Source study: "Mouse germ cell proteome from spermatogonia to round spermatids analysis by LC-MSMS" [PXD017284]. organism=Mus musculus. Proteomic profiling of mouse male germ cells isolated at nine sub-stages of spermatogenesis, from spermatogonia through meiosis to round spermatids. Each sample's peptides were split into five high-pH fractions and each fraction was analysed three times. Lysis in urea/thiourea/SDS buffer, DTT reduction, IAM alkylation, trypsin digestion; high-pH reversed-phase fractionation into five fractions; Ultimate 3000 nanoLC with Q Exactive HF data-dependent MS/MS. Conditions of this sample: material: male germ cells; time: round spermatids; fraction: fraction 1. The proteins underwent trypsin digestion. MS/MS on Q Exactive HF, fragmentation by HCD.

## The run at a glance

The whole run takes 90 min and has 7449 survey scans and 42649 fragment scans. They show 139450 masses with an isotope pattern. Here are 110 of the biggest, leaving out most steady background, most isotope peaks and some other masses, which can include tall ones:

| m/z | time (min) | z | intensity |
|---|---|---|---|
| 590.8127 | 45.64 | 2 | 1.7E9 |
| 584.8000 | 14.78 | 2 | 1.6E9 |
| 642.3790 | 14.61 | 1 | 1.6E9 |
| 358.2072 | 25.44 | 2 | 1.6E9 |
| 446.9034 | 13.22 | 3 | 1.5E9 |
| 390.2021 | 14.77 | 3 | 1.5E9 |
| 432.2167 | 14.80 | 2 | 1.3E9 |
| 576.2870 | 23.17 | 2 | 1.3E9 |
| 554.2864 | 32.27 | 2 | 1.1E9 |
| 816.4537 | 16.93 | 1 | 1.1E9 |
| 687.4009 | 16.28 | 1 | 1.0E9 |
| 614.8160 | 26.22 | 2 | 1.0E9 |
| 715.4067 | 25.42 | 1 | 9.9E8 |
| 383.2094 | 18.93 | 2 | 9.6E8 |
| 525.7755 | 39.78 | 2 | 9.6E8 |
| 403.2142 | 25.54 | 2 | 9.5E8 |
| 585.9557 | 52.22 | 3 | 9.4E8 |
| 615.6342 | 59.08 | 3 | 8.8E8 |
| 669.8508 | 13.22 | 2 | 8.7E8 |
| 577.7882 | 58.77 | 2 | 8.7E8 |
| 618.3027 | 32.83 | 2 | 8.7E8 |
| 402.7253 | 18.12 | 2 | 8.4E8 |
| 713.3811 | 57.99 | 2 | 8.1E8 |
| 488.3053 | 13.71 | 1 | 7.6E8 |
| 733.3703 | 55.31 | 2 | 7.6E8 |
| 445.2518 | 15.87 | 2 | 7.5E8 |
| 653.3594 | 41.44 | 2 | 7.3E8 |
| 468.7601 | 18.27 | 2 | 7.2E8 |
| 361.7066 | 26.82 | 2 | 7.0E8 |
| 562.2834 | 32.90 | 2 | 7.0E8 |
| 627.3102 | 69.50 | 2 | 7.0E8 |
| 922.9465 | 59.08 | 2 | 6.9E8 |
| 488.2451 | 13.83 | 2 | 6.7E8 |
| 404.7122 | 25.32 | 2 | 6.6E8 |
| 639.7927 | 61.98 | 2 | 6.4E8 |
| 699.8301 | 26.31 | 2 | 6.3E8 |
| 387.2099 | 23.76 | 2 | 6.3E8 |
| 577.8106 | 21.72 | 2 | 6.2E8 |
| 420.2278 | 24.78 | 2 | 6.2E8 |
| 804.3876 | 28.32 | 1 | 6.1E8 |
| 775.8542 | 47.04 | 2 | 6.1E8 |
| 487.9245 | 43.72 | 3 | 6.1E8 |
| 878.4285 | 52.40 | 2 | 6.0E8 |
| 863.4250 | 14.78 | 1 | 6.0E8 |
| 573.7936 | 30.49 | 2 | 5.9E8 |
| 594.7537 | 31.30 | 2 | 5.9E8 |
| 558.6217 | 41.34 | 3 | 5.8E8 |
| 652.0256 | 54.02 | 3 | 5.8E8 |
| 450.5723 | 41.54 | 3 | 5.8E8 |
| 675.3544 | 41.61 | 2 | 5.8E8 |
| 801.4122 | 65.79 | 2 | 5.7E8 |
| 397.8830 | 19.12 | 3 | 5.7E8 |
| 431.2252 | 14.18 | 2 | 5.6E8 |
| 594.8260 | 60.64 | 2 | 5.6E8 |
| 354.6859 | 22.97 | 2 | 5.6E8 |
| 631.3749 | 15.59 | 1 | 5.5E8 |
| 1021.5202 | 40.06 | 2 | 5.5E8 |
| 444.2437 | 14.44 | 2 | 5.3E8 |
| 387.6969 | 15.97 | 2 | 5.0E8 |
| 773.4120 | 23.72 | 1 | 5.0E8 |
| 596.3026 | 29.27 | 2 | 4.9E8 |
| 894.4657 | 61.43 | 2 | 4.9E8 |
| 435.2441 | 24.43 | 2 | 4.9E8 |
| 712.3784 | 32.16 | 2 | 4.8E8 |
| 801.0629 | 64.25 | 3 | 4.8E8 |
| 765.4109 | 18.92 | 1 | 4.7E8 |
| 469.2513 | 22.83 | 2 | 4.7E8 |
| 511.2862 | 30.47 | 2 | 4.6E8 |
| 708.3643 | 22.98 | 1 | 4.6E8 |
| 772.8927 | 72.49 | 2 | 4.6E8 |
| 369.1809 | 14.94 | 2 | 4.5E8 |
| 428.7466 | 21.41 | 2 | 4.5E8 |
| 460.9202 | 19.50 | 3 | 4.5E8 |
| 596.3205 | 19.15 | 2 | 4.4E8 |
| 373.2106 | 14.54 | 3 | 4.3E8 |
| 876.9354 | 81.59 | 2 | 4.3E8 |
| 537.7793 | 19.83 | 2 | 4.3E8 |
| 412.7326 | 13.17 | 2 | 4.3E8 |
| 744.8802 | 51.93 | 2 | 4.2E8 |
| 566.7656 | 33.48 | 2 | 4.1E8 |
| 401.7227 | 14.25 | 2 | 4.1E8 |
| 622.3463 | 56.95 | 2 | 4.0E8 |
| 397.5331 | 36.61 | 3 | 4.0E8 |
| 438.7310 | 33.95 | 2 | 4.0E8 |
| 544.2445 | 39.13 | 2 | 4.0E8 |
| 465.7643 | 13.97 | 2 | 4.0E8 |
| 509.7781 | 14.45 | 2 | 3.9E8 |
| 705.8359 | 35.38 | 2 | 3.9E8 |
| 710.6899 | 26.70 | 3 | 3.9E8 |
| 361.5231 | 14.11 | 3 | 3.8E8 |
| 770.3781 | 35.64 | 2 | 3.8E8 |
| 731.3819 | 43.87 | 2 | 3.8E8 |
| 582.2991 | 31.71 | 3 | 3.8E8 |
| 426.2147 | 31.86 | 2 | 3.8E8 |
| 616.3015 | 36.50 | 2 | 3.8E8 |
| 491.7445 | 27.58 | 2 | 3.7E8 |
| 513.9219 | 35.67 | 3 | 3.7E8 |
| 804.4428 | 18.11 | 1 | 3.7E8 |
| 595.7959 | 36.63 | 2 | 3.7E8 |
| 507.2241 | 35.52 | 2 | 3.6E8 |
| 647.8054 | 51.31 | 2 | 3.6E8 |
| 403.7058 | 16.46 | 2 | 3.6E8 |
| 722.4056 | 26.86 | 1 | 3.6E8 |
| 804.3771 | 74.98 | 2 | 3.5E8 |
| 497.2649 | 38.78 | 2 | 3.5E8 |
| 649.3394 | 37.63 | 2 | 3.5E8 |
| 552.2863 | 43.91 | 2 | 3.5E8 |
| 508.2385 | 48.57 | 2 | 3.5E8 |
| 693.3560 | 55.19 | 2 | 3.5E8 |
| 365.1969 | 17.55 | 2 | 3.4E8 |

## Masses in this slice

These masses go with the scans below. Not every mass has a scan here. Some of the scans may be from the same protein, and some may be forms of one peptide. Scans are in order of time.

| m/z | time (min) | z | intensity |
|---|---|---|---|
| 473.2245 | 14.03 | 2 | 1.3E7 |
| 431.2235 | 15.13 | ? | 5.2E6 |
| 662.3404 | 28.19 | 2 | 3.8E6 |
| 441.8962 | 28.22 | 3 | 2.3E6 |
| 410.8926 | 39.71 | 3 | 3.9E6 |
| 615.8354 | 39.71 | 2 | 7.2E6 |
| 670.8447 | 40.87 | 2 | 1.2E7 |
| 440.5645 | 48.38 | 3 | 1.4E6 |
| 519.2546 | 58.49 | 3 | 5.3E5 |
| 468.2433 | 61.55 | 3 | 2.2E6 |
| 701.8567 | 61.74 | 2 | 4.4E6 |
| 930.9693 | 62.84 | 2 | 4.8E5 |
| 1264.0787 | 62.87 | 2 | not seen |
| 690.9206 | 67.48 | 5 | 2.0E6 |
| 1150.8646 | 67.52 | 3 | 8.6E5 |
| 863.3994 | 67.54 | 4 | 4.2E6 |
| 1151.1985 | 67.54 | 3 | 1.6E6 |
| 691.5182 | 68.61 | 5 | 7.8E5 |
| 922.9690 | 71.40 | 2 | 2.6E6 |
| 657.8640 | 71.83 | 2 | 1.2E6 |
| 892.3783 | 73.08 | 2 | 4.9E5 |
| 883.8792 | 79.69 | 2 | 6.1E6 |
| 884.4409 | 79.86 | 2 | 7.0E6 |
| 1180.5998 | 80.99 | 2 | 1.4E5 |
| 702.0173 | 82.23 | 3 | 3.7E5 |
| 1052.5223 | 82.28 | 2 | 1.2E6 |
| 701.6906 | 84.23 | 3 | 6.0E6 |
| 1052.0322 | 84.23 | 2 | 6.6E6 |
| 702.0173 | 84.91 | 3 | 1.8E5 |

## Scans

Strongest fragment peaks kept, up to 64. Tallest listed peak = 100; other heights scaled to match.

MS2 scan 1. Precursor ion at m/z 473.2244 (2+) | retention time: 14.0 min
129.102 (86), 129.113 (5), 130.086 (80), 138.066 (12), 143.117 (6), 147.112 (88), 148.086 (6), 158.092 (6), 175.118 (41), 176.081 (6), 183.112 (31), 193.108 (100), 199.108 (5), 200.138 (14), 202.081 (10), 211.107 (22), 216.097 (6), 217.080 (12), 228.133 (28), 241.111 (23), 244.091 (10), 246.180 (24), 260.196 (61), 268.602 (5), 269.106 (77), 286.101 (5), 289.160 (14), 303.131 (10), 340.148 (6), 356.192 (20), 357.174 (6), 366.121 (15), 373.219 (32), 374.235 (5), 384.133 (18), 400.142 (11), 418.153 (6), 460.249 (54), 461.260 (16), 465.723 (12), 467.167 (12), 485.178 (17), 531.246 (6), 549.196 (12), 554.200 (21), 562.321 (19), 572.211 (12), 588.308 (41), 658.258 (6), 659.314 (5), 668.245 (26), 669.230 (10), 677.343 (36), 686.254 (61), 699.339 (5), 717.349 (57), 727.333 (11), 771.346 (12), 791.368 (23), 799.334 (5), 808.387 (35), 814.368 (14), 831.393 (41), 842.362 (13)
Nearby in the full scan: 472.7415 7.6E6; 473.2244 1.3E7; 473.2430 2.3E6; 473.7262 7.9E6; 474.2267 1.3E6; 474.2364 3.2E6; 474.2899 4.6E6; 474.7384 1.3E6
Matched peaks:
mz,ion
147.112,y1 +K
260.196,y2 +I
374.235,y3 +N
562.321,y5 +TS
677.343,y6 +D
808.387,y7 +M
269.106,b2 +HM
384.133,b3 +D
485.178,b4 +T
572.211,b5 +S
686.254,b6 +N
799.334,b7 +I
129.102,y1-H2O
130.086,y1-NH3
366.121,b3-H2O
467.167,b4-H2O
554.200,b5-H2O
668.245,b6-H2O
669.230,b6-NH3
241.111,a2
658.258,a6
771.346,a7
202.081,internal-SN
217.080,internal-DT
303.131,internal-TSN
418.153,internal-DTSN
Likeliest peptide: HMDTSNIK
Conf.: 99%
From: Glycosyltransferase 8 domain-containing protein 1 (Glt8d1, Q6NSU3)
Another precursor seems to contribute: LNEQSPTR (2+), giving y1 175.118, b2 228.133, b3 357.174, y3 373.219, y4 460.249, y5 588.308, y6 717.349, y7 831.393

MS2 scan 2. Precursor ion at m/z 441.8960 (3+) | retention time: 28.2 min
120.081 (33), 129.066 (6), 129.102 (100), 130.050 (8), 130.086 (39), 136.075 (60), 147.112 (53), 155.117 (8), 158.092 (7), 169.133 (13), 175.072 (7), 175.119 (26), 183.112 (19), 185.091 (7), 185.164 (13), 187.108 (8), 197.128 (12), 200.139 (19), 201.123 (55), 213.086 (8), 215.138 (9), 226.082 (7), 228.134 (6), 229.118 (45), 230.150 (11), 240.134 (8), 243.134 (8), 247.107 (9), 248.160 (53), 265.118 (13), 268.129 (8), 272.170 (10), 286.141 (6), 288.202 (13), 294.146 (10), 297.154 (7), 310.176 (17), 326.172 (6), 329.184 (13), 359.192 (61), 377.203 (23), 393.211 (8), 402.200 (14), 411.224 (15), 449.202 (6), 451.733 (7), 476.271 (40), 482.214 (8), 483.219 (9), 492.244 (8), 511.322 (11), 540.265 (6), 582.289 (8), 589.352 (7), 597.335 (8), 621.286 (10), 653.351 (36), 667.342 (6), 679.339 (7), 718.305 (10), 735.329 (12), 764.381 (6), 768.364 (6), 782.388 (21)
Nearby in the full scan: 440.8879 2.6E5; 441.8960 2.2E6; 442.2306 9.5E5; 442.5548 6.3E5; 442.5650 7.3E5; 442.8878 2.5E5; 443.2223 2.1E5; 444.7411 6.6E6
Matched peaks:
mz,ion
147.112,y1 +K
248.160,y2 +T
377.203,y3 +E
476.271,y4 +V
589.352,y5 +L
200.139,b2 +AK
329.184,b3 +E
492.244,b4 +Y
621.286,b5 +E
735.329,b6 +N
129.102,y1-H2O
130.086,y1-NH3
230.150,y2-H2O
359.192,y3-H2O
183.112,b2-NH3
718.305,b6-NH3
136.075,imm. Y
Likeliest peptide: AKEYENLVETK
Conf.: 99%
From: S phase cyclin A-associated protein in the ER (Scaper, F8VQ70)

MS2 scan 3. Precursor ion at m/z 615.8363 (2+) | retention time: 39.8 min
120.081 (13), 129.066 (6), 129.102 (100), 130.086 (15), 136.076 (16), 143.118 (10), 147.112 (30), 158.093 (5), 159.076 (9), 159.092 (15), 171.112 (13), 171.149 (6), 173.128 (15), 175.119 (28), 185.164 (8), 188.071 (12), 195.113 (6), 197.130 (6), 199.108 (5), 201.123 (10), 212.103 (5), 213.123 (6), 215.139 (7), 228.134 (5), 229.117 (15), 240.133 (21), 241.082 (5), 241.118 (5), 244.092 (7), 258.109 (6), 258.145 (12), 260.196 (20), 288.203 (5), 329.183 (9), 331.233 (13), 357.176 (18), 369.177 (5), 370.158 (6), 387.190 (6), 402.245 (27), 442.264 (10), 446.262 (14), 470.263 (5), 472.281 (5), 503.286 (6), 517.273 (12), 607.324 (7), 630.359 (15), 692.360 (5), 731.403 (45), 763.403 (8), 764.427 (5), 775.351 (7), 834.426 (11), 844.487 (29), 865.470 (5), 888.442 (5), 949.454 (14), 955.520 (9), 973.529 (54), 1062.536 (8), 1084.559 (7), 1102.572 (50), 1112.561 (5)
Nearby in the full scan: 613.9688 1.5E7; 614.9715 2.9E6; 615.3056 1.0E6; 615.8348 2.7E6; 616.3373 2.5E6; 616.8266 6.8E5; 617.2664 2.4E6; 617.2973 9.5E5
Matched peaks:
mz,ion
147.112,y1 +K
731.403,y6
844.487,y7 +L
973.529,y8 +E
1102.572,y9 +E
258.145,b2 +KE
387.190,b3 +E
955.520,b8
1084.559,b9 +E
129.102,y1-H2O
130.086,y1-NH3
240.133,b2-H2O
241.118,b2-NH3
369.177,b3-H2O
370.158,b3-NH3
607.324,precursor-NH3 2+
Likeliest peptide: KEELADRLEK
Conf.: 99%
From: S phase cyclin A-associated protein in the ER (Scaper, F8VQ70)
Another precursor seems to contribute: AVIDAAETSSLR (2+), giving b2 171.112, y1 175.119, y2 288.203, b5 470.263, y6 692.360, y8 834.426, y9 949.454, y10 1062.536

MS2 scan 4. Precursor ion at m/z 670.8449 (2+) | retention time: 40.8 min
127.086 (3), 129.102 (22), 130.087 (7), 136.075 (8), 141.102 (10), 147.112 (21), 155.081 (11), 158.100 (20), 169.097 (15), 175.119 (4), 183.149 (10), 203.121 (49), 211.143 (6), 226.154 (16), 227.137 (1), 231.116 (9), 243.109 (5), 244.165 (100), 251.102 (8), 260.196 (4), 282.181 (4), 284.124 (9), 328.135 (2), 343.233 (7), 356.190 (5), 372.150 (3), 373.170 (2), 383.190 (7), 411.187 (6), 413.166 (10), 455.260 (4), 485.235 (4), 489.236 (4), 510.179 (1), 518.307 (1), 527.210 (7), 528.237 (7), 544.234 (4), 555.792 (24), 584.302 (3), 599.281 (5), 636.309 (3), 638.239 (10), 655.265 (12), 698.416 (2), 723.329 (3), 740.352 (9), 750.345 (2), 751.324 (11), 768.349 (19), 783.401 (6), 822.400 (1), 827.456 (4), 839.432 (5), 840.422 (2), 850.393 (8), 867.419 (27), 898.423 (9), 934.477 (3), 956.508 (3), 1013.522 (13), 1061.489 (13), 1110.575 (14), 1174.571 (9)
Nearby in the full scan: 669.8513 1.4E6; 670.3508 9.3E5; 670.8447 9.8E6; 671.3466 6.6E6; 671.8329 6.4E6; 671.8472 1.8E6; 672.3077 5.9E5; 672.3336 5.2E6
Matched peaks:
mz,ion
147.112,y1 +K
244.165,y2 +P
343.233,y3 +V
698.416,y6 +NQL
827.456,y7 +E
956.508,y8 +E
1013.522,y9 +G
1110.575,y10 +P
555.792,y10 2+
231.116,b2 +MV
129.102,y1-H2O
130.087,y1-NH3
226.154,y2-H2O
227.137,y2-NH3
203.121,a2
127.086,internal-PG-CO
155.081,internal-PG
243.109,internal-NQ
284.124,internal-PGE
356.190,internal-NQL
372.150,internal-ENQ
383.190,internal-VPGE
413.166,internal-PGEE
455.260,internal-NQLV
485.235,internal-ENQL
527.210,internal-PGEEN
655.265,internal-PGEENQ
Likeliest peptide: MVPGEENQLVPK
Conf.: 99%
From: Ubiquitin carboxyl-terminal hydrolase 47 (Usp47, Q8BY87)

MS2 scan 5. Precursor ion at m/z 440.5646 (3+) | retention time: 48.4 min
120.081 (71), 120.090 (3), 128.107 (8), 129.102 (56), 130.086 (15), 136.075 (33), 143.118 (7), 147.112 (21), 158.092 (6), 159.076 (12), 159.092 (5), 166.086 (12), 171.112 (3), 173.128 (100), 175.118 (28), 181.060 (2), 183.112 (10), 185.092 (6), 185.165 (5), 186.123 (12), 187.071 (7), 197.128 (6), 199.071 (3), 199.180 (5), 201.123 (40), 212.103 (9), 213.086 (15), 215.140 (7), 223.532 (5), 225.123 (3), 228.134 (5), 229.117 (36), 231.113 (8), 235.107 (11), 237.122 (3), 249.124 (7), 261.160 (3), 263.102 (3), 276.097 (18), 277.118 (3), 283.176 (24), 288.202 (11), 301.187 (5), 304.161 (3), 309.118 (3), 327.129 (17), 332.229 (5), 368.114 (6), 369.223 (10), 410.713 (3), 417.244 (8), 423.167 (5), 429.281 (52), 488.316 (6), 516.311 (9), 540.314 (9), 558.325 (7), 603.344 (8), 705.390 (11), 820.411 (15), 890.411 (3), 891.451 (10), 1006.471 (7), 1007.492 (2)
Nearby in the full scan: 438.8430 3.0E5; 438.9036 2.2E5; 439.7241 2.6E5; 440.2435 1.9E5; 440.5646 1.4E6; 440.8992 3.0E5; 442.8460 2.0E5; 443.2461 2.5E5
Matched peaks:
mz,ion
147.112,y1 +K
332.229,y3 +GK
429.281,y4 +P
558.325,y5 +E
705.390,y6 +F
820.411,y7 +N[Deamidated]
410.713,y7 2+
891.451,y8 +A
1006.471,y9 +D
201.123,b2 +SL
129.102,y1-H2O
130.086,y1-NH3
540.314,y5-H2O
183.112,b2-H2O
173.128,a2
159.076,internal-DA-CO
186.123,internal-GK
187.071,internal-DA
229.117,internal-LD
235.107,internal-N[Deamidated]F-CO
249.124,internal-FE-CO
263.102,internal-N[Deamidated]F
277.118,internal-FE
283.176,internal-PGK
120.081,imm. F
Likeliest peptide: SLLDAN[Deamidated]FEPGKK
Conf.: 99%
From: Ubiquitin carboxyl-terminal hydrolase 47 (Usp47, Q8BY87)

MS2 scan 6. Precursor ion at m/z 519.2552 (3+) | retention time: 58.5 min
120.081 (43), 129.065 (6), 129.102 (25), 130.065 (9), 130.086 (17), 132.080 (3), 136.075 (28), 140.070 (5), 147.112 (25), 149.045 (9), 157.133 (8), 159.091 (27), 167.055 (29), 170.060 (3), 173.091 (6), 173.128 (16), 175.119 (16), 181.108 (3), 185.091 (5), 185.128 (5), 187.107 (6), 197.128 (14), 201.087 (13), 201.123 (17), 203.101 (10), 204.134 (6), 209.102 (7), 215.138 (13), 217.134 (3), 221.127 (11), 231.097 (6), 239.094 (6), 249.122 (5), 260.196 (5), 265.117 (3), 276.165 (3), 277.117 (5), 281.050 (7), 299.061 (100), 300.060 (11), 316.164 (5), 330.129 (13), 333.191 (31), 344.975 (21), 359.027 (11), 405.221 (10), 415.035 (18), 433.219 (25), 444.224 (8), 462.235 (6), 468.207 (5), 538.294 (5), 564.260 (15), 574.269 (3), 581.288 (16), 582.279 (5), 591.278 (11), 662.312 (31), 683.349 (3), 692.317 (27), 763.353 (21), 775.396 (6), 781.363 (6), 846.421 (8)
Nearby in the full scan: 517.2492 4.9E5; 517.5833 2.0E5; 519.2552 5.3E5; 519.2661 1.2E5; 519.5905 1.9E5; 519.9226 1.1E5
Matched peaks:
mz,ion
147.112,y1 +K
333.191,y2 +W
462.235,y3 +E
591.278,y4 +E
662.312,y5 +A
775.396,y6 +L
781.363,b7
129.102,y1-H2O
130.086,y1-NH3
316.164,y2-NH3
444.224,y3-H2O
433.219,b4-H2O
564.260,b5-H2O
692.317,b6-H2O
763.353,b7-H2O
215.138,a2
330.129,internal-AEE
159.091,imm. W
Likeliest peptide: ELAHMQALAEEWK
Conf.: 99%
From: Centrosomal protein of 120 kDa (Cep120, Q7TSG1)

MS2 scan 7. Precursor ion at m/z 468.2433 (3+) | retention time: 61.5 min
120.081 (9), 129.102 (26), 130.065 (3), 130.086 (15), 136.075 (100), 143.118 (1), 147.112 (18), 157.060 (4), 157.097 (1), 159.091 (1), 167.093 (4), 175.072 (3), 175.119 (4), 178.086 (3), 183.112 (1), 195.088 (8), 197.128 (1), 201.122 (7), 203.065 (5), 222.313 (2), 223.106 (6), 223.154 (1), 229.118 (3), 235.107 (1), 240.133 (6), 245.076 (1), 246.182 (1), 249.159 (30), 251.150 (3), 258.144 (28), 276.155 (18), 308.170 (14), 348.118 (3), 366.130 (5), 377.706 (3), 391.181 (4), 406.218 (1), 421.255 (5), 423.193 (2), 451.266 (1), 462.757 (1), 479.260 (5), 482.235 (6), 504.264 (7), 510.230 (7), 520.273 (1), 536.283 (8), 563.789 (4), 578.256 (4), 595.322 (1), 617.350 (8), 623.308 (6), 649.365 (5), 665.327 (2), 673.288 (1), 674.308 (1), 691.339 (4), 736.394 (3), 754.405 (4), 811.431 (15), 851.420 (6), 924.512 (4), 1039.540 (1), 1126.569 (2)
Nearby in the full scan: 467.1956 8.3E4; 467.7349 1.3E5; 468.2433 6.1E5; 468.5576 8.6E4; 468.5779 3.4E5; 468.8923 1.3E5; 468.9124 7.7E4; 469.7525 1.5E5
Matched peaks:
mz,ion
147.112,y1 +K
276.155,y2 +E
391.181,y3 +D
504.264,y4 +L
617.350,y5 +L
754.405,y6 +H
377.706,y6 2+
811.431,y7 +G
406.218,y7 2+
924.512,y8 +I
462.757,y8 2+
1039.540,y9 +D
520.273,y9 2+
1126.569,y10 +S
563.789,y10 2+
129.102,y1-H2O
130.086,y1-NH3
258.144,y2-H2O
736.394,y6-H2O
249.159,a2
167.093,internal-GH-CO
175.072,internal-SD-CO
195.088,internal-GH
201.122,internal-DI-CO
203.065,internal-SD
223.154,internal-HL-CO
229.118,internal-DI
245.076,internal-DE
251.150,internal-HL
308.170,internal-IGH
348.118,internal-YSD-H2O
366.130,internal-YSD
421.255,internal-IGHL
479.260,internal-HLLD
136.075,imm. Y
Likeliest peptide: LYSDIGHLLDEK
Conf.: 99%
From: Sestrin-3 (Sesn3, Q9CYP7)

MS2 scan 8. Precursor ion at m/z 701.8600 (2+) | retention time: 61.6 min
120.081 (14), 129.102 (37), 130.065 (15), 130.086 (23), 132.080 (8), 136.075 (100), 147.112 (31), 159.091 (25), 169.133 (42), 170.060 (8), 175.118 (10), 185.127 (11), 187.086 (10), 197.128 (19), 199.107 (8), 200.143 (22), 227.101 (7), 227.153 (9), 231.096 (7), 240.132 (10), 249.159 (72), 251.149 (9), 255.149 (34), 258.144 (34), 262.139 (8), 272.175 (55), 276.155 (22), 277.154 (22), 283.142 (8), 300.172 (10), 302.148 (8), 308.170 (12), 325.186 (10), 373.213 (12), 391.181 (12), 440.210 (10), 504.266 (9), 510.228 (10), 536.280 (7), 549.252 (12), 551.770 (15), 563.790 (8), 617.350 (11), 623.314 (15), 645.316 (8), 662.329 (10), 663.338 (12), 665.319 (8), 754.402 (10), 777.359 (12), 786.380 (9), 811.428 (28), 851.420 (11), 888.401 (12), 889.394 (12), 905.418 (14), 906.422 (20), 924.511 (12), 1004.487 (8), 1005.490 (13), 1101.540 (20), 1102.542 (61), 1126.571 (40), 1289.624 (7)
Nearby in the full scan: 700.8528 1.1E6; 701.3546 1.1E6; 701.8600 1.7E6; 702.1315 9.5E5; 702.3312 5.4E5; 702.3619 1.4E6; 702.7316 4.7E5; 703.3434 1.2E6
The same neutral mass as scan 7, in a different charge state and at about the same time. The peaks in common include that scan's y3, y4, y5, y6, y7, y8, y10 and y10 2+.
Matched peaks:
mz,ion
147.112,y1 +K
276.155,y2 +E
391.181,y3 +D
504.266,y4 +L
617.350,y5 +L
754.402,y6 +H
811.428,y7 +G
924.511,y8 +I
1126.571,y10 +SD
563.790,y10 2+
1289.624,y11 +Y
645.316,y11 2+
277.154,b2 +LY
786.380,b7
129.102,y1-H2O
130.086,y1-NH3
258.144,y2-H2O
249.159,a2
308.170,internal-IGH
136.075,imm. Y
Likeliest peptide: LYSDIGHLLDEK
Conf.: 99%
From: Sestrin-3 (Sesn3, Q9CYP7)

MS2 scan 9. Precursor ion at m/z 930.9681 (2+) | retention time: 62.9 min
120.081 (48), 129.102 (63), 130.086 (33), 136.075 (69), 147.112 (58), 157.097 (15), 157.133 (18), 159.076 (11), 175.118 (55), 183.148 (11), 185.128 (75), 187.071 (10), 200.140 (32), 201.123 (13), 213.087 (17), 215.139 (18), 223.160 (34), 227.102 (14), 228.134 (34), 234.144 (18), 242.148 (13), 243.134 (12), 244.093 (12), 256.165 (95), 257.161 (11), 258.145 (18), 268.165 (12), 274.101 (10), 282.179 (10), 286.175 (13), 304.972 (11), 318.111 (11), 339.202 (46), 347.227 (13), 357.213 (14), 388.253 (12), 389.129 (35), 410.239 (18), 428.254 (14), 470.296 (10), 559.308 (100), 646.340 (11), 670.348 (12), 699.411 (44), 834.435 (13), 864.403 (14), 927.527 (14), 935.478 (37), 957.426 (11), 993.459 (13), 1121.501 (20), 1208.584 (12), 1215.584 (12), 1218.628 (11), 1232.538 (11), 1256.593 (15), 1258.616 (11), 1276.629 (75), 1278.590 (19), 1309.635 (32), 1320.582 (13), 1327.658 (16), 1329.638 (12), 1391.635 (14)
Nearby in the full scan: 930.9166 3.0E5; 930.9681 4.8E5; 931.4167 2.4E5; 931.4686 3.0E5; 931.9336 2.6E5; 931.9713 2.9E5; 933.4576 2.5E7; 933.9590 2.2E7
Matched peaks:
mz,ion
147.112,y1 +K
388.253,y3 +LQ
646.340,y5 +EE
864.403,y7 +AM[Oxidation]
993.459,y8 +E
1121.501,y9 +Q
1391.635,y12 +AAQ
185.128,b2 +LA
256.165,b3 +A
470.296,b5 +LT
1215.584,b12
129.102,y1-H2O
130.086,y1-NH3
257.161,y2-H2O
258.145,y2-NH3
1232.538,y10-NH3
157.133,a2
268.165,internal-ALT-H2O
286.175,internal-ALT
357.213,internal-AALT
Likeliest peptide: LAALTAAQQEAM[Oxidation]EELQK
Conf.: 90%
Close rivals: LAATLAAQQEAM[Oxidation]EELQK, 10%
Two adjacent residues could be the other way round.
From: S phase cyclin A-associated protein in the ER (Scaper, F8VQ70)

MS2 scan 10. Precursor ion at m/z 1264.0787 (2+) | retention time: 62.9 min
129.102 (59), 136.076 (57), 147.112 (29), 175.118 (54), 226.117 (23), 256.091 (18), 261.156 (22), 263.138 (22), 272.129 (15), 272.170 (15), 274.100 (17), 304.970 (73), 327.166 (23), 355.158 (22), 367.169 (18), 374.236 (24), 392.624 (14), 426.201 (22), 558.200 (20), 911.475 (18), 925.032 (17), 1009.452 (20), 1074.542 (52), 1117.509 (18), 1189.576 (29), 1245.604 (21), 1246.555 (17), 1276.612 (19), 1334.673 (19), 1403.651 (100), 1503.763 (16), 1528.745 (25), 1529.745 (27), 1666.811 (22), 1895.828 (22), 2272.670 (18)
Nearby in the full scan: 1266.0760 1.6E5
Matched peaks:
mz,ion
147.112,y1 +K
261.156,y2 +N
374.236,y3 +L
911.475,y8
1074.542,y9 +Y
1403.651,y12 +SQN
274.100,b3 +EGS
129.102,y1-H2O
256.091,b3-H2O
355.158,b4-H2O
426.201,b5-H2O
136.076,imm. Y
Likeliest peptide: EGSVASTNDYVSQNYSYSSILNK picked at isotope +1
Conf.: 55%
Close rivals: EGSVASTNDYVSQN[Deamidated]YSYSSILNK, 20%; EGSVASTN[Deamidated]DYVSQNYSYSSILNK, 10%
From: Ubiquitin carboxyl-terminal hydrolase 47 (Usp47, Q8BY87)

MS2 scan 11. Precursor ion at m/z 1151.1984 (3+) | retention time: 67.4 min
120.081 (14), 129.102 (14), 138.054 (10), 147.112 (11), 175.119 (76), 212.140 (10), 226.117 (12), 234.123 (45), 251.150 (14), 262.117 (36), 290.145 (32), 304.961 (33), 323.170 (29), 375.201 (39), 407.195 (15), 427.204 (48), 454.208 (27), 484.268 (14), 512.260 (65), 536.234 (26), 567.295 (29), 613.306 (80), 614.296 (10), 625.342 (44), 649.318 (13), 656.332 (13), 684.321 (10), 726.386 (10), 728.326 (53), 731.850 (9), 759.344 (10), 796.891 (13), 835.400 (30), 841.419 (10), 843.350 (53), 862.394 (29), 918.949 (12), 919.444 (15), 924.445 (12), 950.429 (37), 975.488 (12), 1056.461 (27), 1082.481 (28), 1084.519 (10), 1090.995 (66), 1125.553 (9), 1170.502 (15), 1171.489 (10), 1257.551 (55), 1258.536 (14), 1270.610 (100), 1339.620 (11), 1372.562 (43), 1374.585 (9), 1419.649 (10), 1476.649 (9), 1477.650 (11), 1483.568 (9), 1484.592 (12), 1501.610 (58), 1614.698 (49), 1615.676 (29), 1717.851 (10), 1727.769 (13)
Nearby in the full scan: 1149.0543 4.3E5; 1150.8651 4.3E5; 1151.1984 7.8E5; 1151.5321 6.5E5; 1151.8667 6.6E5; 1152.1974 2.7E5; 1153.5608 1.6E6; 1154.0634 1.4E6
Matched peaks:
mz,ion
175.119,y1 +R
290.145,y2 +D
427.204,y3 +H
613.306,y5 +SV
728.326,y6 +D
843.350,y7 +D
1056.461,y9 +NV
1170.502,y10 +N
1257.551,y11 +S
1372.562,y12 +D
1501.610,y13 +E
1614.698,y14 +L
1727.769,y15 +L
1090.995,y19 2+
262.117,b2 +NF
375.201,b3 +L
512.260,b4 +H
625.342,b5 +L
726.386,b6 +T
841.419,b7 +D
1270.610,b11
684.321,b12 2+ +P
796.891,b14 2+ +PQ
862.394,b15 2+ +M
918.949,b16 2+ +L
975.488,b17 2+ +L
1419.649,b25 2+
1484.592,y13-NH3
1082.481,y19-NH3 2+
234.123,a2
484.268,a4
226.117,internal-PQ
251.150,internal-LH
323.170,internal-PPQ
454.208,internal-PPQM
567.295,internal-PPQML
120.081,imm. F
919.444,b16 2+ isotope
Likeliest peptide: NFLHLTDKDGEPPQMLLEDSNNVDDSVHDR picked at isotope +1
Conf.: 99%
From: Ubiquitin carboxyl-terminal hydrolase 47 (Usp47, Q8BY87)

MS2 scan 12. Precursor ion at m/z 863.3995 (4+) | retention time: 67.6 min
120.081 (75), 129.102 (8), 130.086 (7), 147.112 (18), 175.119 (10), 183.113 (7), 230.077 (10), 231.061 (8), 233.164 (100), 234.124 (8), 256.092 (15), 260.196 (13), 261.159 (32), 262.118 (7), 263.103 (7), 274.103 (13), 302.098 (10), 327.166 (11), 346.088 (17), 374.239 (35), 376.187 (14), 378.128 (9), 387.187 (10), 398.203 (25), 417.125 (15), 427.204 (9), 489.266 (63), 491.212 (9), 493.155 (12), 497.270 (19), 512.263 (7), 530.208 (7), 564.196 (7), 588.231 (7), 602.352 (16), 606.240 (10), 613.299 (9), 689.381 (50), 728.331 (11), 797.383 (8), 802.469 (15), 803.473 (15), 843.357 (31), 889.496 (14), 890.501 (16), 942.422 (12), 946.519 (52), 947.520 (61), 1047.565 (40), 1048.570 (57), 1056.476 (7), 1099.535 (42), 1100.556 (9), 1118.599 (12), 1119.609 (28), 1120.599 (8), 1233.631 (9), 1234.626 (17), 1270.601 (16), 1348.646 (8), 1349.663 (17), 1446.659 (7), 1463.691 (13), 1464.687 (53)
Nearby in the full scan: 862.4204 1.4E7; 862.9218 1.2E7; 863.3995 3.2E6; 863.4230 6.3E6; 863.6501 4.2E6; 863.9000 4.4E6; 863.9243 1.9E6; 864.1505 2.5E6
Matched peaks:
mz,ion
175.119,y1 +R
427.204,y3 +HD
613.299,y5 +SV
728.331,y6 +D
843.357,y7 +D
942.422,y8 +V
1056.476,y9 +N
262.118,b2 +NF
512.263,b4 +LH
1270.601,b11
1464.687,b13 +PP
1349.663,b12-H2O
234.124,a2
302.098,internal-DGE
120.081,imm. F
Likeliest peptide: NFLHLTDKDGEPPQMLLEDSNNVDDSVHDR
Conf.: 90%
From: Ubiquitin carboxyl-terminal hydrolase 47 (Usp47, Q8BY87)

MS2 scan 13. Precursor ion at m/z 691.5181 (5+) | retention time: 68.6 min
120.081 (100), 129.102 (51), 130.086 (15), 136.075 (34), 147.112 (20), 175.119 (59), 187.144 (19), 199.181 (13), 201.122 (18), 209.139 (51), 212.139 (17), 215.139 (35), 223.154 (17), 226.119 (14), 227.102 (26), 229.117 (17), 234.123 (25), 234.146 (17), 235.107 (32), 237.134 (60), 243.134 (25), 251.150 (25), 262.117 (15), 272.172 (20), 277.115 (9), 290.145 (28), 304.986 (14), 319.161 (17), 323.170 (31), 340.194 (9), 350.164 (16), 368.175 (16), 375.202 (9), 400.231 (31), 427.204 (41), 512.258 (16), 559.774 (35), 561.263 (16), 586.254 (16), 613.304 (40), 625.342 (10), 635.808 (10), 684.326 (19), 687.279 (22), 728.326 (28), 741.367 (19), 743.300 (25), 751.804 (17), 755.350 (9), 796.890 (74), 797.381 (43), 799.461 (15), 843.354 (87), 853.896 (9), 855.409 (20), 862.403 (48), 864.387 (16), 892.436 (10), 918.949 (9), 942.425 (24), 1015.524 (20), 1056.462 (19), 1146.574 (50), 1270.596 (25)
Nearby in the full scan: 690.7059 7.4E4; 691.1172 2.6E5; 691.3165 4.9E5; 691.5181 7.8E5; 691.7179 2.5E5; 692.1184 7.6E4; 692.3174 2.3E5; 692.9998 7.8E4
Matched peaks:
mz,ion
175.119,y1 +R
290.145,y2 +D
427.204,y3 +H
613.304,y5 +SV
728.326,y6 +D
843.354,y7 +D
942.425,y8 +V
1056.462,y9 +N
586.254,y10 2+ +N[Deamidated]
687.279,y12 2+ +DS
751.804,y13 2+ +E
262.117,b2 +NF
375.202,b3 +L
512.258,b4 +H
625.342,b5 +L
1270.596,b11
635.808,b11 2+
684.326,b12 2+ +P
796.890,b14 2+ +PQ
862.403,b15 2+ +M
918.949,b16 2+ +L
743.300,y13-NH3 2+
853.896,b15-NH3 2+
234.123,a2
187.144,internal-LT-CO
209.139,internal-VH-CO
215.139,internal-LT
223.154,internal-LH-CO
226.119,internal-PQ
227.102,internal-EP
237.134,internal-VH
243.134,internal-LE
251.150,internal-LH
323.170,internal-PPQ
120.081,imm. F
Likeliest peptide: NFLHLTDKDGEPPQMLLEDSN[Deamidated]NVDDSVHDR picked at isotope +2
Conf.: 80%
Close rivals: NFLHLTDKDGEPPQMLLEDSNN[Deamidated]VDDSVHDR picked at isotope +2, 10%
From: Ubiquitin carboxyl-terminal hydrolase 47 (Usp47, Q8BY87)

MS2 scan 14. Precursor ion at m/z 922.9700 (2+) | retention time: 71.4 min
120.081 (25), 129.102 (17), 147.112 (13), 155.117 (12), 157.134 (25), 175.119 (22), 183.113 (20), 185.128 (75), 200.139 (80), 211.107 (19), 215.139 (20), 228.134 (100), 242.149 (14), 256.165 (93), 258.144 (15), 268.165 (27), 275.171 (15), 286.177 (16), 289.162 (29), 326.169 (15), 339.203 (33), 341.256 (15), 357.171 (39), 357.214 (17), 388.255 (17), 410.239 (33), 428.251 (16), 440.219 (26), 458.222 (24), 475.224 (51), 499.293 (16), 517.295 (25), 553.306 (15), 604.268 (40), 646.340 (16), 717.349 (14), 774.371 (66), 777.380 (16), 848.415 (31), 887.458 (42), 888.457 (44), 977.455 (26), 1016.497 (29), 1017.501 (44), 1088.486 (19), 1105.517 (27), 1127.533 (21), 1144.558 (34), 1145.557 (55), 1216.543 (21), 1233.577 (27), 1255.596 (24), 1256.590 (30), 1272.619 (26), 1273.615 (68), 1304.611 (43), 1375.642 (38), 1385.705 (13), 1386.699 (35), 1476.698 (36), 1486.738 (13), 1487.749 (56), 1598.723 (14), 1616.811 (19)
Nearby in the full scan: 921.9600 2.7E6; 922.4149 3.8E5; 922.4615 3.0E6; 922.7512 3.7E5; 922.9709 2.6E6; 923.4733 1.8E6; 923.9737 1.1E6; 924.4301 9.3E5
Relative to scan 9, the neutral mass is about 16.00 Da lighter. Recurring here: scan 9's b2, b3, y1, y3 and y5. Shifted by that mass: that scan's y7 to 848.415, y8 to 977.455, y9 to 1105.517, y12 to 1375.642.
Matched peaks:
mz,ion
147.112,y1 +K
275.171,y2 +Q
388.255,y3 +L
517.295,y4 +E
646.340,y5 +E
777.380,y6 +M
848.415,y7 +A
977.455,y8 +E
1105.517,y9 +Q
1233.577,y10 +Q
1304.611,y11 +A
1375.642,y12 +A
1476.698,y13 +T
185.128,b2 +LA
256.165,b3 +A
129.102,y1-H2O
258.144,y2-NH3
1088.486,y9-NH3
1216.543,y10-NH3
157.134,a2
268.165,internal-ALT-H2O
286.177,internal-ALT
357.214,internal-AALT
Likeliest peptide: LAALTAAQQEAMEELQK
Conf.: 99%
From: S phase cyclin A-associated protein in the ER (Scaper, F8VQ70)

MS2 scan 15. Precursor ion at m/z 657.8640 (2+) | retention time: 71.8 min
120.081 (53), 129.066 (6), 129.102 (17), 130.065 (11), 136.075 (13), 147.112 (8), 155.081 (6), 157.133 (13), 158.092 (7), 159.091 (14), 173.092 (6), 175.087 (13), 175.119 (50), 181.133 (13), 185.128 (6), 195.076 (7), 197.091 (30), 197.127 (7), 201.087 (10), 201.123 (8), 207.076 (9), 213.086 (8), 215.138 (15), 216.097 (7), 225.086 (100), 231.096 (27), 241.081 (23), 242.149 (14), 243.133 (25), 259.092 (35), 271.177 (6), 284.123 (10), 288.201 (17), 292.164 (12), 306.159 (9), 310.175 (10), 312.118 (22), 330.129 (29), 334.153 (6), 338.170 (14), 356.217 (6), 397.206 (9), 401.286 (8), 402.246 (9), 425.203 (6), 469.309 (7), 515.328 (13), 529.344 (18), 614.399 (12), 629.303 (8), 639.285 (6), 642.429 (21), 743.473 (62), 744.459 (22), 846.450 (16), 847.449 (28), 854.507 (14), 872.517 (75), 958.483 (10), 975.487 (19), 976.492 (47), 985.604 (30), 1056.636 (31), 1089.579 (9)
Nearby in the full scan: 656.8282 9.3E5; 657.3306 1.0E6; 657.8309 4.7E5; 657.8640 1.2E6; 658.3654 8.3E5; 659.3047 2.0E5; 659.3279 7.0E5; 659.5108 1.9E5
Matched peaks:
mz,ion
175.119,y1 +R
288.201,y2 +L
401.286,y3 +I
529.344,y4 +Q
642.429,y5 +L
743.473,y6 +T
872.517,y7 +E
985.604,y8 +L
1056.636,y9 +A
259.092,b2 +EE
330.129,b3 +A
158.092,y1-NH3
271.177,y2-NH3
854.507,y7-H2O
241.081,b2-H2O
312.118,b3-H2O
425.203,b4-H2O
231.096,a2
157.133,internal-AL-CO
173.092,internal-EA-CO
185.128,internal-AL
197.127,internal-TL-H2O
201.087,internal-EA
215.138,internal-TL
242.149,internal-LQ
243.133,internal-LE
Likeliest peptide: EEALETLQILR
Conf.: 99%
From: DNA repair protein RAD51 homolog 3 (Rad51c, Q924H5)

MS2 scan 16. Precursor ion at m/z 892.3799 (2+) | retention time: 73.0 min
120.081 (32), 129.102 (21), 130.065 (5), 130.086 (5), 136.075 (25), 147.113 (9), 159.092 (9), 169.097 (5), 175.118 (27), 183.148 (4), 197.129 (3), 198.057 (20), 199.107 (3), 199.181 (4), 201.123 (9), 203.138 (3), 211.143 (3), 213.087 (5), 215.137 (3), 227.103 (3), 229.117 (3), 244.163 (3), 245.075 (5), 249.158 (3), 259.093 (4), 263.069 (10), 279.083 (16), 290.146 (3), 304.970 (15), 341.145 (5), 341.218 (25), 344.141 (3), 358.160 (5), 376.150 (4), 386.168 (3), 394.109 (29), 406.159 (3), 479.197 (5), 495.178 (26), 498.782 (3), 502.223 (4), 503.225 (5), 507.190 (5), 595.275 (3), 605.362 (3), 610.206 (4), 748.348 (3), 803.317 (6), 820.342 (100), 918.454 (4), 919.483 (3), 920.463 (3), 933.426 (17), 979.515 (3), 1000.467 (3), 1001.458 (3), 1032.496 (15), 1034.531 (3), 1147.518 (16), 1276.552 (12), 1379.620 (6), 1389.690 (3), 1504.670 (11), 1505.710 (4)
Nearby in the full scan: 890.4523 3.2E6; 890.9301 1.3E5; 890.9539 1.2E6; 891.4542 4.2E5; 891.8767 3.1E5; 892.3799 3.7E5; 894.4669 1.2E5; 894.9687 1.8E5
Matched peaks:
mz,ion
175.118,y1 +R
495.178,y3 +C[Carbamidomethyl]C[Carbamidomethyl]
610.206,y4 +D
820.342,y6 +PL
933.426,y7 +I
1032.496,y8 +V
1147.518,y9 +D
1276.552,y10 +E
1504.670,y12 +DL
279.083,b2 +MM[Oxidation]
394.109,b3 +D
507.190,b4 +L
803.317,y6-NH3
479.197,a4
183.148,internal-IP-CO
201.123,internal-DL-CO
211.143,internal-IP
229.117,internal-DL
245.075,internal-ED
263.069,internal-M[Oxidation]D
344.141,internal-EDV
358.160,internal-DLE
376.150,internal-M[Oxidation]DL
Likeliest peptide: MM[Oxidation]DLEDVIPLDC[Carbamidomethyl]C[Carbamidomethyl]R picked at isotope +1
Conf.: 65%
Close rivals: M[Oxidation]MDLEDVIPLDC[Carbamidomethyl]C[Carbamidomethyl]R picked at isotope +1, 35%
The doubt is over which residue is modified.
From: Ubiquitin carboxyl-terminal hydrolase 47 (Usp47, Q8BY87)

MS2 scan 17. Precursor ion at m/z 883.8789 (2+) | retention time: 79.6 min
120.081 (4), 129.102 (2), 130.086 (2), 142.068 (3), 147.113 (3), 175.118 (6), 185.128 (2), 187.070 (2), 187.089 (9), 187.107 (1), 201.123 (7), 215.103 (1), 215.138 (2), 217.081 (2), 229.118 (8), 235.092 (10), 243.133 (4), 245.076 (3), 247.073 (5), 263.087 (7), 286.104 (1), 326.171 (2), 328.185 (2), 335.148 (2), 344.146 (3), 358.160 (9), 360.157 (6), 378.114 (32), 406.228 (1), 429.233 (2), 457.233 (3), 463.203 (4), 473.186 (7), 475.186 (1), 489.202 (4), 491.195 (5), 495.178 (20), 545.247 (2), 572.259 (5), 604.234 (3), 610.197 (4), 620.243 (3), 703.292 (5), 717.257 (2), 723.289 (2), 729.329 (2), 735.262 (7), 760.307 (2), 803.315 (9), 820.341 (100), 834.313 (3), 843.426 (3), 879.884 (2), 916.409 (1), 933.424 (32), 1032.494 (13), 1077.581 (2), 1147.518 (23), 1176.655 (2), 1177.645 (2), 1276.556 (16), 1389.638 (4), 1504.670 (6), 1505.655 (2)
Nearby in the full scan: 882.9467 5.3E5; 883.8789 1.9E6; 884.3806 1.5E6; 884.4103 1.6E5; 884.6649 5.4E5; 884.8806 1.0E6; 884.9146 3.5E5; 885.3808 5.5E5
Matched peaks:
mz,ion
175.118,y1 +R
335.148,y2 +C[Carbamidomethyl]
495.178,y3 +C[Carbamidomethyl]
723.289,y5 +LD
820.341,y6 +P
933.424,y7 +I
1032.494,y8 +V
1147.518,y9 +D
1276.556,y10 +E
1389.638,y11 +L
1504.670,y12 +D
263.087,b2 +MM
378.114,b3 +D
491.195,b4 +L
620.243,b5 +E
735.262,b6 +D
803.315,y6-NH3
245.076,b2-H2O
473.186,b4-H2O
717.257,b6-H2O
235.092,a2
463.203,a4
187.107,internal-DV-CO
201.123,internal-DL-CO
215.103,internal-DV
215.138,internal-LE-CO
229.118,internal-DL
243.133,internal-LE
247.073,internal-MD
326.171,internal-PLD
328.185,internal-DVI
344.146,internal-EDV
358.160,internal-DLE
360.157,internal-MDL
489.202,internal-MDLE
Likeliest peptide: MMDLEDVIPLDC[Carbamidomethyl]C[Carbamidomethyl]R
Conf.: 99%
From: Ubiquitin carboxyl-terminal hydrolase 47 (Usp47, Q8BY87)

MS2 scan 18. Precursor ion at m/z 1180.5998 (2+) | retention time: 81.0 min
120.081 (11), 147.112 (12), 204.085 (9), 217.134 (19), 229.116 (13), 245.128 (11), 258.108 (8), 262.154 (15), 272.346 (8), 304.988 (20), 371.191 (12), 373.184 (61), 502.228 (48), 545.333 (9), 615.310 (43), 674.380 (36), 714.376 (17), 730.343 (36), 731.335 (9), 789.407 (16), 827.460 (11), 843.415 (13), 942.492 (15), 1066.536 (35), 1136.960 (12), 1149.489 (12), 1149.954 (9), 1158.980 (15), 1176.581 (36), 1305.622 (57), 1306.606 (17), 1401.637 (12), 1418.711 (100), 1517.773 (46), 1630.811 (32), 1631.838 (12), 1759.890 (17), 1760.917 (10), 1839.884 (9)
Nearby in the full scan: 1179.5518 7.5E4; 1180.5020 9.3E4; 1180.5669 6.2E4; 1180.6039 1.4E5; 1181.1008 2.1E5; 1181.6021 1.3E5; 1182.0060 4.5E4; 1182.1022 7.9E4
Matched peaks:
mz,ion
147.112,y1 +K
545.333,y4 +LRE
674.380,y5 +E
789.407,y6 +D
1176.581,y10
1305.622,y11 +E
1418.711,y12 +L
1517.773,y13 +V
1759.890,y15 +EL
1066.536,y18 2+ +PFQ
229.116,b2 +LD
730.343,b6
843.415,b7 +L
942.492,b8 +V
217.134,internal-PF-CO
245.128,internal-PF
258.108,internal-QE
371.191,internal-QEL
373.184,internal-PFQ
502.228,internal-PFQE
615.310,internal-PFQEL
714.376,internal-PFQELV
120.081,imm. F
Likeliest peptide: LDPFQELVLESNSVDELREK
Conf.: 99%
From: Ubiquitin carboxyl-terminal hydrolase 47 (Usp47, Q8BY87)

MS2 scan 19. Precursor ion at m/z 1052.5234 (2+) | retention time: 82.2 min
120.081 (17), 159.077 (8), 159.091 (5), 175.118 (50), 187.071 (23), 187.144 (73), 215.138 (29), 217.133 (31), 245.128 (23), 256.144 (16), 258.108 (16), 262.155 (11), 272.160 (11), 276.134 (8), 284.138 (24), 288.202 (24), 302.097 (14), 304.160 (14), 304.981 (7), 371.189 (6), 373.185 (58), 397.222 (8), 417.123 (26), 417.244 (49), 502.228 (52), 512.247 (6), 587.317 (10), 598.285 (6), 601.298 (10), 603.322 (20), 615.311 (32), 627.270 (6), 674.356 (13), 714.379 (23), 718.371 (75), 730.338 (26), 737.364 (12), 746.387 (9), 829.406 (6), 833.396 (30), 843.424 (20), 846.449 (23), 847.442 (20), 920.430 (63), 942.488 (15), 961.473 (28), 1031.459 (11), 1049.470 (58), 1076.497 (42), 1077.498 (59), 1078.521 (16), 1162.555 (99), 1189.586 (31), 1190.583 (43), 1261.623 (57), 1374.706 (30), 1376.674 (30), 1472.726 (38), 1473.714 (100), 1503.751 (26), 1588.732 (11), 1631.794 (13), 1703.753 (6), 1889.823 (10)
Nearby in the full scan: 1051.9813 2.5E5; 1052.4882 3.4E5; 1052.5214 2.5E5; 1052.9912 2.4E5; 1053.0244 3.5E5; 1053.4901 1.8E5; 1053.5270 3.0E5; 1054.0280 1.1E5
Relative to scan 18, this peptide measures about 256.15 Da lighter. Recurring here: scan 18's b6, b7 and b8. Shifted by that mass: that scan's y10 to 920.430 (y8 here), y11 to 1049.470 (y9 here), y12 to 1162.555 (y10 here), y13 to 1261.623 (y11 here), y15 to 1503.751 (y13 here).
Matched peaks:
mz,ion
175.118,y1 +R
288.202,y2 +L
417.244,y3 +E
718.371,y6 +SVD
833.396,y7 +N[Deamidated]
920.430,y8 +S
1049.470,y9 +E
1162.555,y10 +L
1261.623,y11 +V
1374.706,y12 +L
1503.751,y13 +E
1631.794,y14 +Q
601.298,b5
730.338,b6 +E
843.424,b7 +L
942.488,b8 +V
1473.714,b13
1031.459,y9-H2O
217.133,internal-PF-CO
245.128,internal-PF
258.108,internal-QE
276.134,internal-FQ
371.189,internal-QEL
373.185,internal-PFQ
502.228,internal-PFQE
615.311,internal-PFQEL
714.379,internal-PFQELV
120.081,imm. F
Likeliest peptide: LDPFQELVLESN[Deamidated]SVDELR
Conf.: 99%
From: Ubiquitin carboxyl-terminal hydrolase 47 (Usp47, Q8BY87)

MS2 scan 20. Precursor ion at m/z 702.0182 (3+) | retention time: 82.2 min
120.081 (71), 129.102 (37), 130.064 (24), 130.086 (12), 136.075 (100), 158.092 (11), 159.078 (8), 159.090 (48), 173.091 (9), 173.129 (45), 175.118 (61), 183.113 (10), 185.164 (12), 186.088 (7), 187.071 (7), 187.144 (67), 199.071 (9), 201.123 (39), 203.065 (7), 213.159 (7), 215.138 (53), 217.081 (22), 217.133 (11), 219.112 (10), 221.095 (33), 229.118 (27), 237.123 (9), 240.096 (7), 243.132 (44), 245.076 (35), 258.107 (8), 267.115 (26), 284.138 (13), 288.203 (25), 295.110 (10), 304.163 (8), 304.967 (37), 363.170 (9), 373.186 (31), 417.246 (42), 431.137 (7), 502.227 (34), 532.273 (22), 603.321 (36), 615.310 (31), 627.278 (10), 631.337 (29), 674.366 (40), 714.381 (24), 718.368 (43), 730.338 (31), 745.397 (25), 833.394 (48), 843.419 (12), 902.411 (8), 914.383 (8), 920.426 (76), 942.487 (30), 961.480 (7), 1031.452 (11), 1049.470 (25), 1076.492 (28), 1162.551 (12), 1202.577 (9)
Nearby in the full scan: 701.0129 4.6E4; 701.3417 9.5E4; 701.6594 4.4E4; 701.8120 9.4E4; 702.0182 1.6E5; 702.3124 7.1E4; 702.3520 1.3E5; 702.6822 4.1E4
The same neutral mass as scan 19, at another charge and at about the same time. Shared peaks include that scan's y1, y2, y3, y6, y7, y8, y9 and y10.
Matched peaks:
mz,ion
175.118,y1 +R
288.203,y2 +L
417.246,y3 +E
532.273,y4 +D
631.337,y5 +V
718.368,y6 +S
833.394,y7 +N[Deamidated]
920.426,y8 +S
1049.470,y9 +E
1162.551,y10 +L
229.118,b2 +LD
730.338,b6
843.419,b7 +L
942.487,b8 +V
158.092,y1-NH3
902.411,y8-H2O
1031.452,y9-H2O
201.123,a2
373.186,internal-PFQ
502.227,internal-PFQE
615.310,internal-PFQEL
714.381,internal-PFQELV
120.081,imm. F
Likeliest peptide: LDPFQELVLESN[Deamidated]SVDELR
Conf.: 99%
From: Ubiquitin carboxyl-terminal hydrolase 47 (Usp47, Q8BY87)

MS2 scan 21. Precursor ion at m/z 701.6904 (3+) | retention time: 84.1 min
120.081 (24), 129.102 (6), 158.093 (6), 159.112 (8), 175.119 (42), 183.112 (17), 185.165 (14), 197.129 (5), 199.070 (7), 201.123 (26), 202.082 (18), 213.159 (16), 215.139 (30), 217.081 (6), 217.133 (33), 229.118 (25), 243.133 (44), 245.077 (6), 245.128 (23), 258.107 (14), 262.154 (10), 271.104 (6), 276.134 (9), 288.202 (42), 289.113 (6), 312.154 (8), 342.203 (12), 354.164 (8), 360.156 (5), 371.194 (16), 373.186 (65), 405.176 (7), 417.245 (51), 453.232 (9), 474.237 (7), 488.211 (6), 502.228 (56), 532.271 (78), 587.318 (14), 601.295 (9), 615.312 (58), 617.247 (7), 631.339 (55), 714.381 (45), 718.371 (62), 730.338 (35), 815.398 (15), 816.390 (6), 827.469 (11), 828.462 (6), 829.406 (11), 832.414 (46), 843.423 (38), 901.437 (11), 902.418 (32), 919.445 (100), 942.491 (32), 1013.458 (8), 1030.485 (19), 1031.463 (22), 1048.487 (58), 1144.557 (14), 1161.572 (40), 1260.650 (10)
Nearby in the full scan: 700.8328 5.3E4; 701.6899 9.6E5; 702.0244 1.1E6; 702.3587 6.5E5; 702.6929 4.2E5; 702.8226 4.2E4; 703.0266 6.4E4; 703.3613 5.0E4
Compared with scan 19, this peptide measures about 0.98 Da lighter. Recurring here: scan 19's b5, b6, b7, b8, y1, y2, y3 and y6. Moved by the same mass: that scan's y7 to 832.414, y8 to 919.445, y9 to 1048.487, y10 to 1161.572, y11 to 1260.650.
Matched peaks:
mz,ion
175.119,y1 +R
288.202,y2 +L
417.245,y3 +E
532.271,y4 +D
631.339,y5 +V
718.371,y6 +S
832.414,y7 +N
919.445,y8 +S
1048.487,y9 +E
1161.572,y10 +L
1260.650,y11 +V
229.118,b2 +LD
601.295,b5 +PFQ
730.338,b6 +E
843.423,b7 +L
942.491,b8 +V
158.093,y1-NH3
901.437,y8-H2O
902.418,y8-NH3
1030.485,y9-H2O
1031.463,y9-NH3
201.123,a2
185.165,internal-LV-CO
199.070,internal-ES-H2O
202.082,internal-SN
213.159,internal-LV
215.139,internal-EL-CO
217.081,internal-ES
217.133,internal-PF-CO
243.133,internal-EL
245.077,internal-DE
245.128,internal-PF
258.107,internal-QE
271.104,internal-SNS-H2O
276.134,internal-FQ
289.113,internal-SNS
342.203,internal-ELV
360.156,internal-DPF
371.194,internal-QEL
373.186,internal-PFQ
405.176,internal-FQE
488.211,internal-DPFQ
502.228,internal-PFQE
615.312,internal-PFQEL
714.381,internal-PFQELV
120.081,imm. F
Likeliest peptide: LDPFQELVLESNSVDELR
Conf.: 99%
From: Ubiquitin carboxyl-terminal hydrolase 47 (Usp47, Q8BY87)

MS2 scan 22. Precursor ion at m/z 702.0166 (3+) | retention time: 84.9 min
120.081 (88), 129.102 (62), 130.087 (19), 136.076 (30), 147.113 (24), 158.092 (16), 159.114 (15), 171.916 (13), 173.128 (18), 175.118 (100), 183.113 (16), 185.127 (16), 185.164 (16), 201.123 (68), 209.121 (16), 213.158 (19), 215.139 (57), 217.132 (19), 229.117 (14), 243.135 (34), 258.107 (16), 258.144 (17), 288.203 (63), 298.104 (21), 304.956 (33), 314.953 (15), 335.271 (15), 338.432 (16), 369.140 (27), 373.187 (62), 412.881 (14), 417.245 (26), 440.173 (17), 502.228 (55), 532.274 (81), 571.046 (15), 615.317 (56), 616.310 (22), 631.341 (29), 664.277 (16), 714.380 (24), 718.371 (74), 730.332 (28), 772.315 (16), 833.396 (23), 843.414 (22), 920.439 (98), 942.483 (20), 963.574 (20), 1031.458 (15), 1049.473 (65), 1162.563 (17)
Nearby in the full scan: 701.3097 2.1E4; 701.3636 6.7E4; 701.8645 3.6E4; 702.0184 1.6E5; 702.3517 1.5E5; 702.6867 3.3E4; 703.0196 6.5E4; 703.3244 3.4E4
Same neutral mass as scan 19, at another charge, but 3 min later. The peaks in common include that scan's y1, y2, y3, y6, y7, y8, y9 and y10.
Matched peaks:
mz,ion
175.118,y1 +R
288.203,y2 +L
417.245,y3 +E
532.274,y4 +D
631.341,y5 +V
718.371,y6 +S
833.396,y7 +N[Deamidated]
920.439,y8 +S
1049.473,y9 +E
1162.563,y10 +L
229.117,b2 +LD
730.332,b6
843.414,b7 +L
942.483,b8 +V
158.092,y1-NH3
1031.458,y9-H2O
201.123,a2
185.164,internal-LV-CO
213.158,internal-LV
215.139,internal-EL-CO
243.135,internal-EL
258.107,internal-QE
373.187,internal-PFQ
502.228,internal-PFQE
615.317,internal-PFQEL
714.380,internal-PFQELV
120.081,imm. F
Likeliest peptide: LDPFQELVLESN[Deamidated]SVDELR
Conf.: 99%
From: Ubiquitin carboxyl-terminal hydrolase 47 (Usp47, Q8BY87)

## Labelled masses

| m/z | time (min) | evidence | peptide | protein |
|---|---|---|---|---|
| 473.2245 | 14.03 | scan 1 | HMDTSNIK | Glt8d1 |
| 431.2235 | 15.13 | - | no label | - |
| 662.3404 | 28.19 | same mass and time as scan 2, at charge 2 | AKEYENLVETK | Scaper |
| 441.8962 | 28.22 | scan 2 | AKEYENLVETK | Scaper |
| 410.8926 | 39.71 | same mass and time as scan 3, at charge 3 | KEELADRLEK | Scaper |
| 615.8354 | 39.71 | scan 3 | KEELADRLEK | Scaper |
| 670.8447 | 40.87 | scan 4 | MVPGEENQLVPK | Usp47 |
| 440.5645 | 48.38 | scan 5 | SLLDAN[Deamidated]FEPGKK | Usp47 |
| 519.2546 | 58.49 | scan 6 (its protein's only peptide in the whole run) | ELAHMQALAEEWK | Cep120 (rests on one peptide) |
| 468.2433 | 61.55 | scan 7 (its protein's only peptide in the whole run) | LYSDIGHLLDEK | Sesn3 (rests on one peptide) |
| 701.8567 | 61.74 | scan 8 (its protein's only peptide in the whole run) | LYSDIGHLLDEK | Sesn3 (rests on one peptide) |
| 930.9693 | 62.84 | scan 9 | LAALTAAQQEAM[Oxidation]EELQK | Scaper |
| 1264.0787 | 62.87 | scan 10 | EGSVASTNDYVSQNYSYSSILNK picked at isotope +1 (modification uncertain) | Usp47 |
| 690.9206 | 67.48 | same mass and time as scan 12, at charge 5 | NFLHLTDKDGEPPQMLLEDSNNVDDSVHDR | Usp47 |
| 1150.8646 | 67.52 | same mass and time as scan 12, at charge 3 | NFLHLTDKDGEPPQMLLEDSNNVDDSVHDR | Usp47 |
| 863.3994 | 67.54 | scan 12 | NFLHLTDKDGEPPQMLLEDSNNVDDSVHDR | Usp47 |
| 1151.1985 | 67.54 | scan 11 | NFLHLTDKDGEPPQMLLEDSNNVDDSVHDR picked at isotope +1 | Usp47 |
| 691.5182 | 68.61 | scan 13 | NFLHLTDKDGEPPQMLLEDSN[Deamidated]NVDDSVHDR picked at isotope +2 (uncertain) | Usp47 |
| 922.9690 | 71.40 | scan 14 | LAALTAAQQEAMEELQK | Scaper |
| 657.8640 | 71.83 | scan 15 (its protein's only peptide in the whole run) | EEALETLQILR | Rad51c (rests on one peptide) |
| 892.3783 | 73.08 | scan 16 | MM[Oxidation]DLEDVIPLDC[Carbamidomethyl]C[Carbamidomethyl]R picked at isotope +1 (site uncertain) | Usp47 |
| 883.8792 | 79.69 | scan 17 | MMDLEDVIPLDC[Carbamidomethyl]C[Carbamidomethyl]R | Usp47 |
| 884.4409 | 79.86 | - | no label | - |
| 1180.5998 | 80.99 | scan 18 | LDPFQELVLESNSVDELREK | Usp47 |
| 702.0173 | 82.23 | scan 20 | LDPFQELVLESN[Deamidated]SVDELR | Usp47 |
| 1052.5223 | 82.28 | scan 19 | LDPFQELVLESN[Deamidated]SVDELR | Usp47 |
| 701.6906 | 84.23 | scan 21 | LDPFQELVLESNSVDELR | Usp47 |
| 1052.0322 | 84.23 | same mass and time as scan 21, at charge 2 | LDPFQELVLESNSVDELR | Usp47 |
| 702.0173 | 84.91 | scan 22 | LDPFQELVLESN[Deamidated]SVDELR | Usp47 |

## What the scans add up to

- Scans 2, 3, 9 and 14: 3 peptides of S phase cyclin A-associated protein in the ER (Scaper, F8VQ70). These scans cover residues 424-433, 727-743 and 882-892 of its 1398 residues.
- Scans 4, 5, 10, 11, 12, 13, 16, 17, 18, 19, 20, 21 and 22: 7 peptides of Ubiquitin carboxyl-terminal hydrolase 47 (Usp47, Q8BY87). These scans cover residues 1-12, 111-152, 160-182, 644-657 and 1240-1259 of its 1376 residues.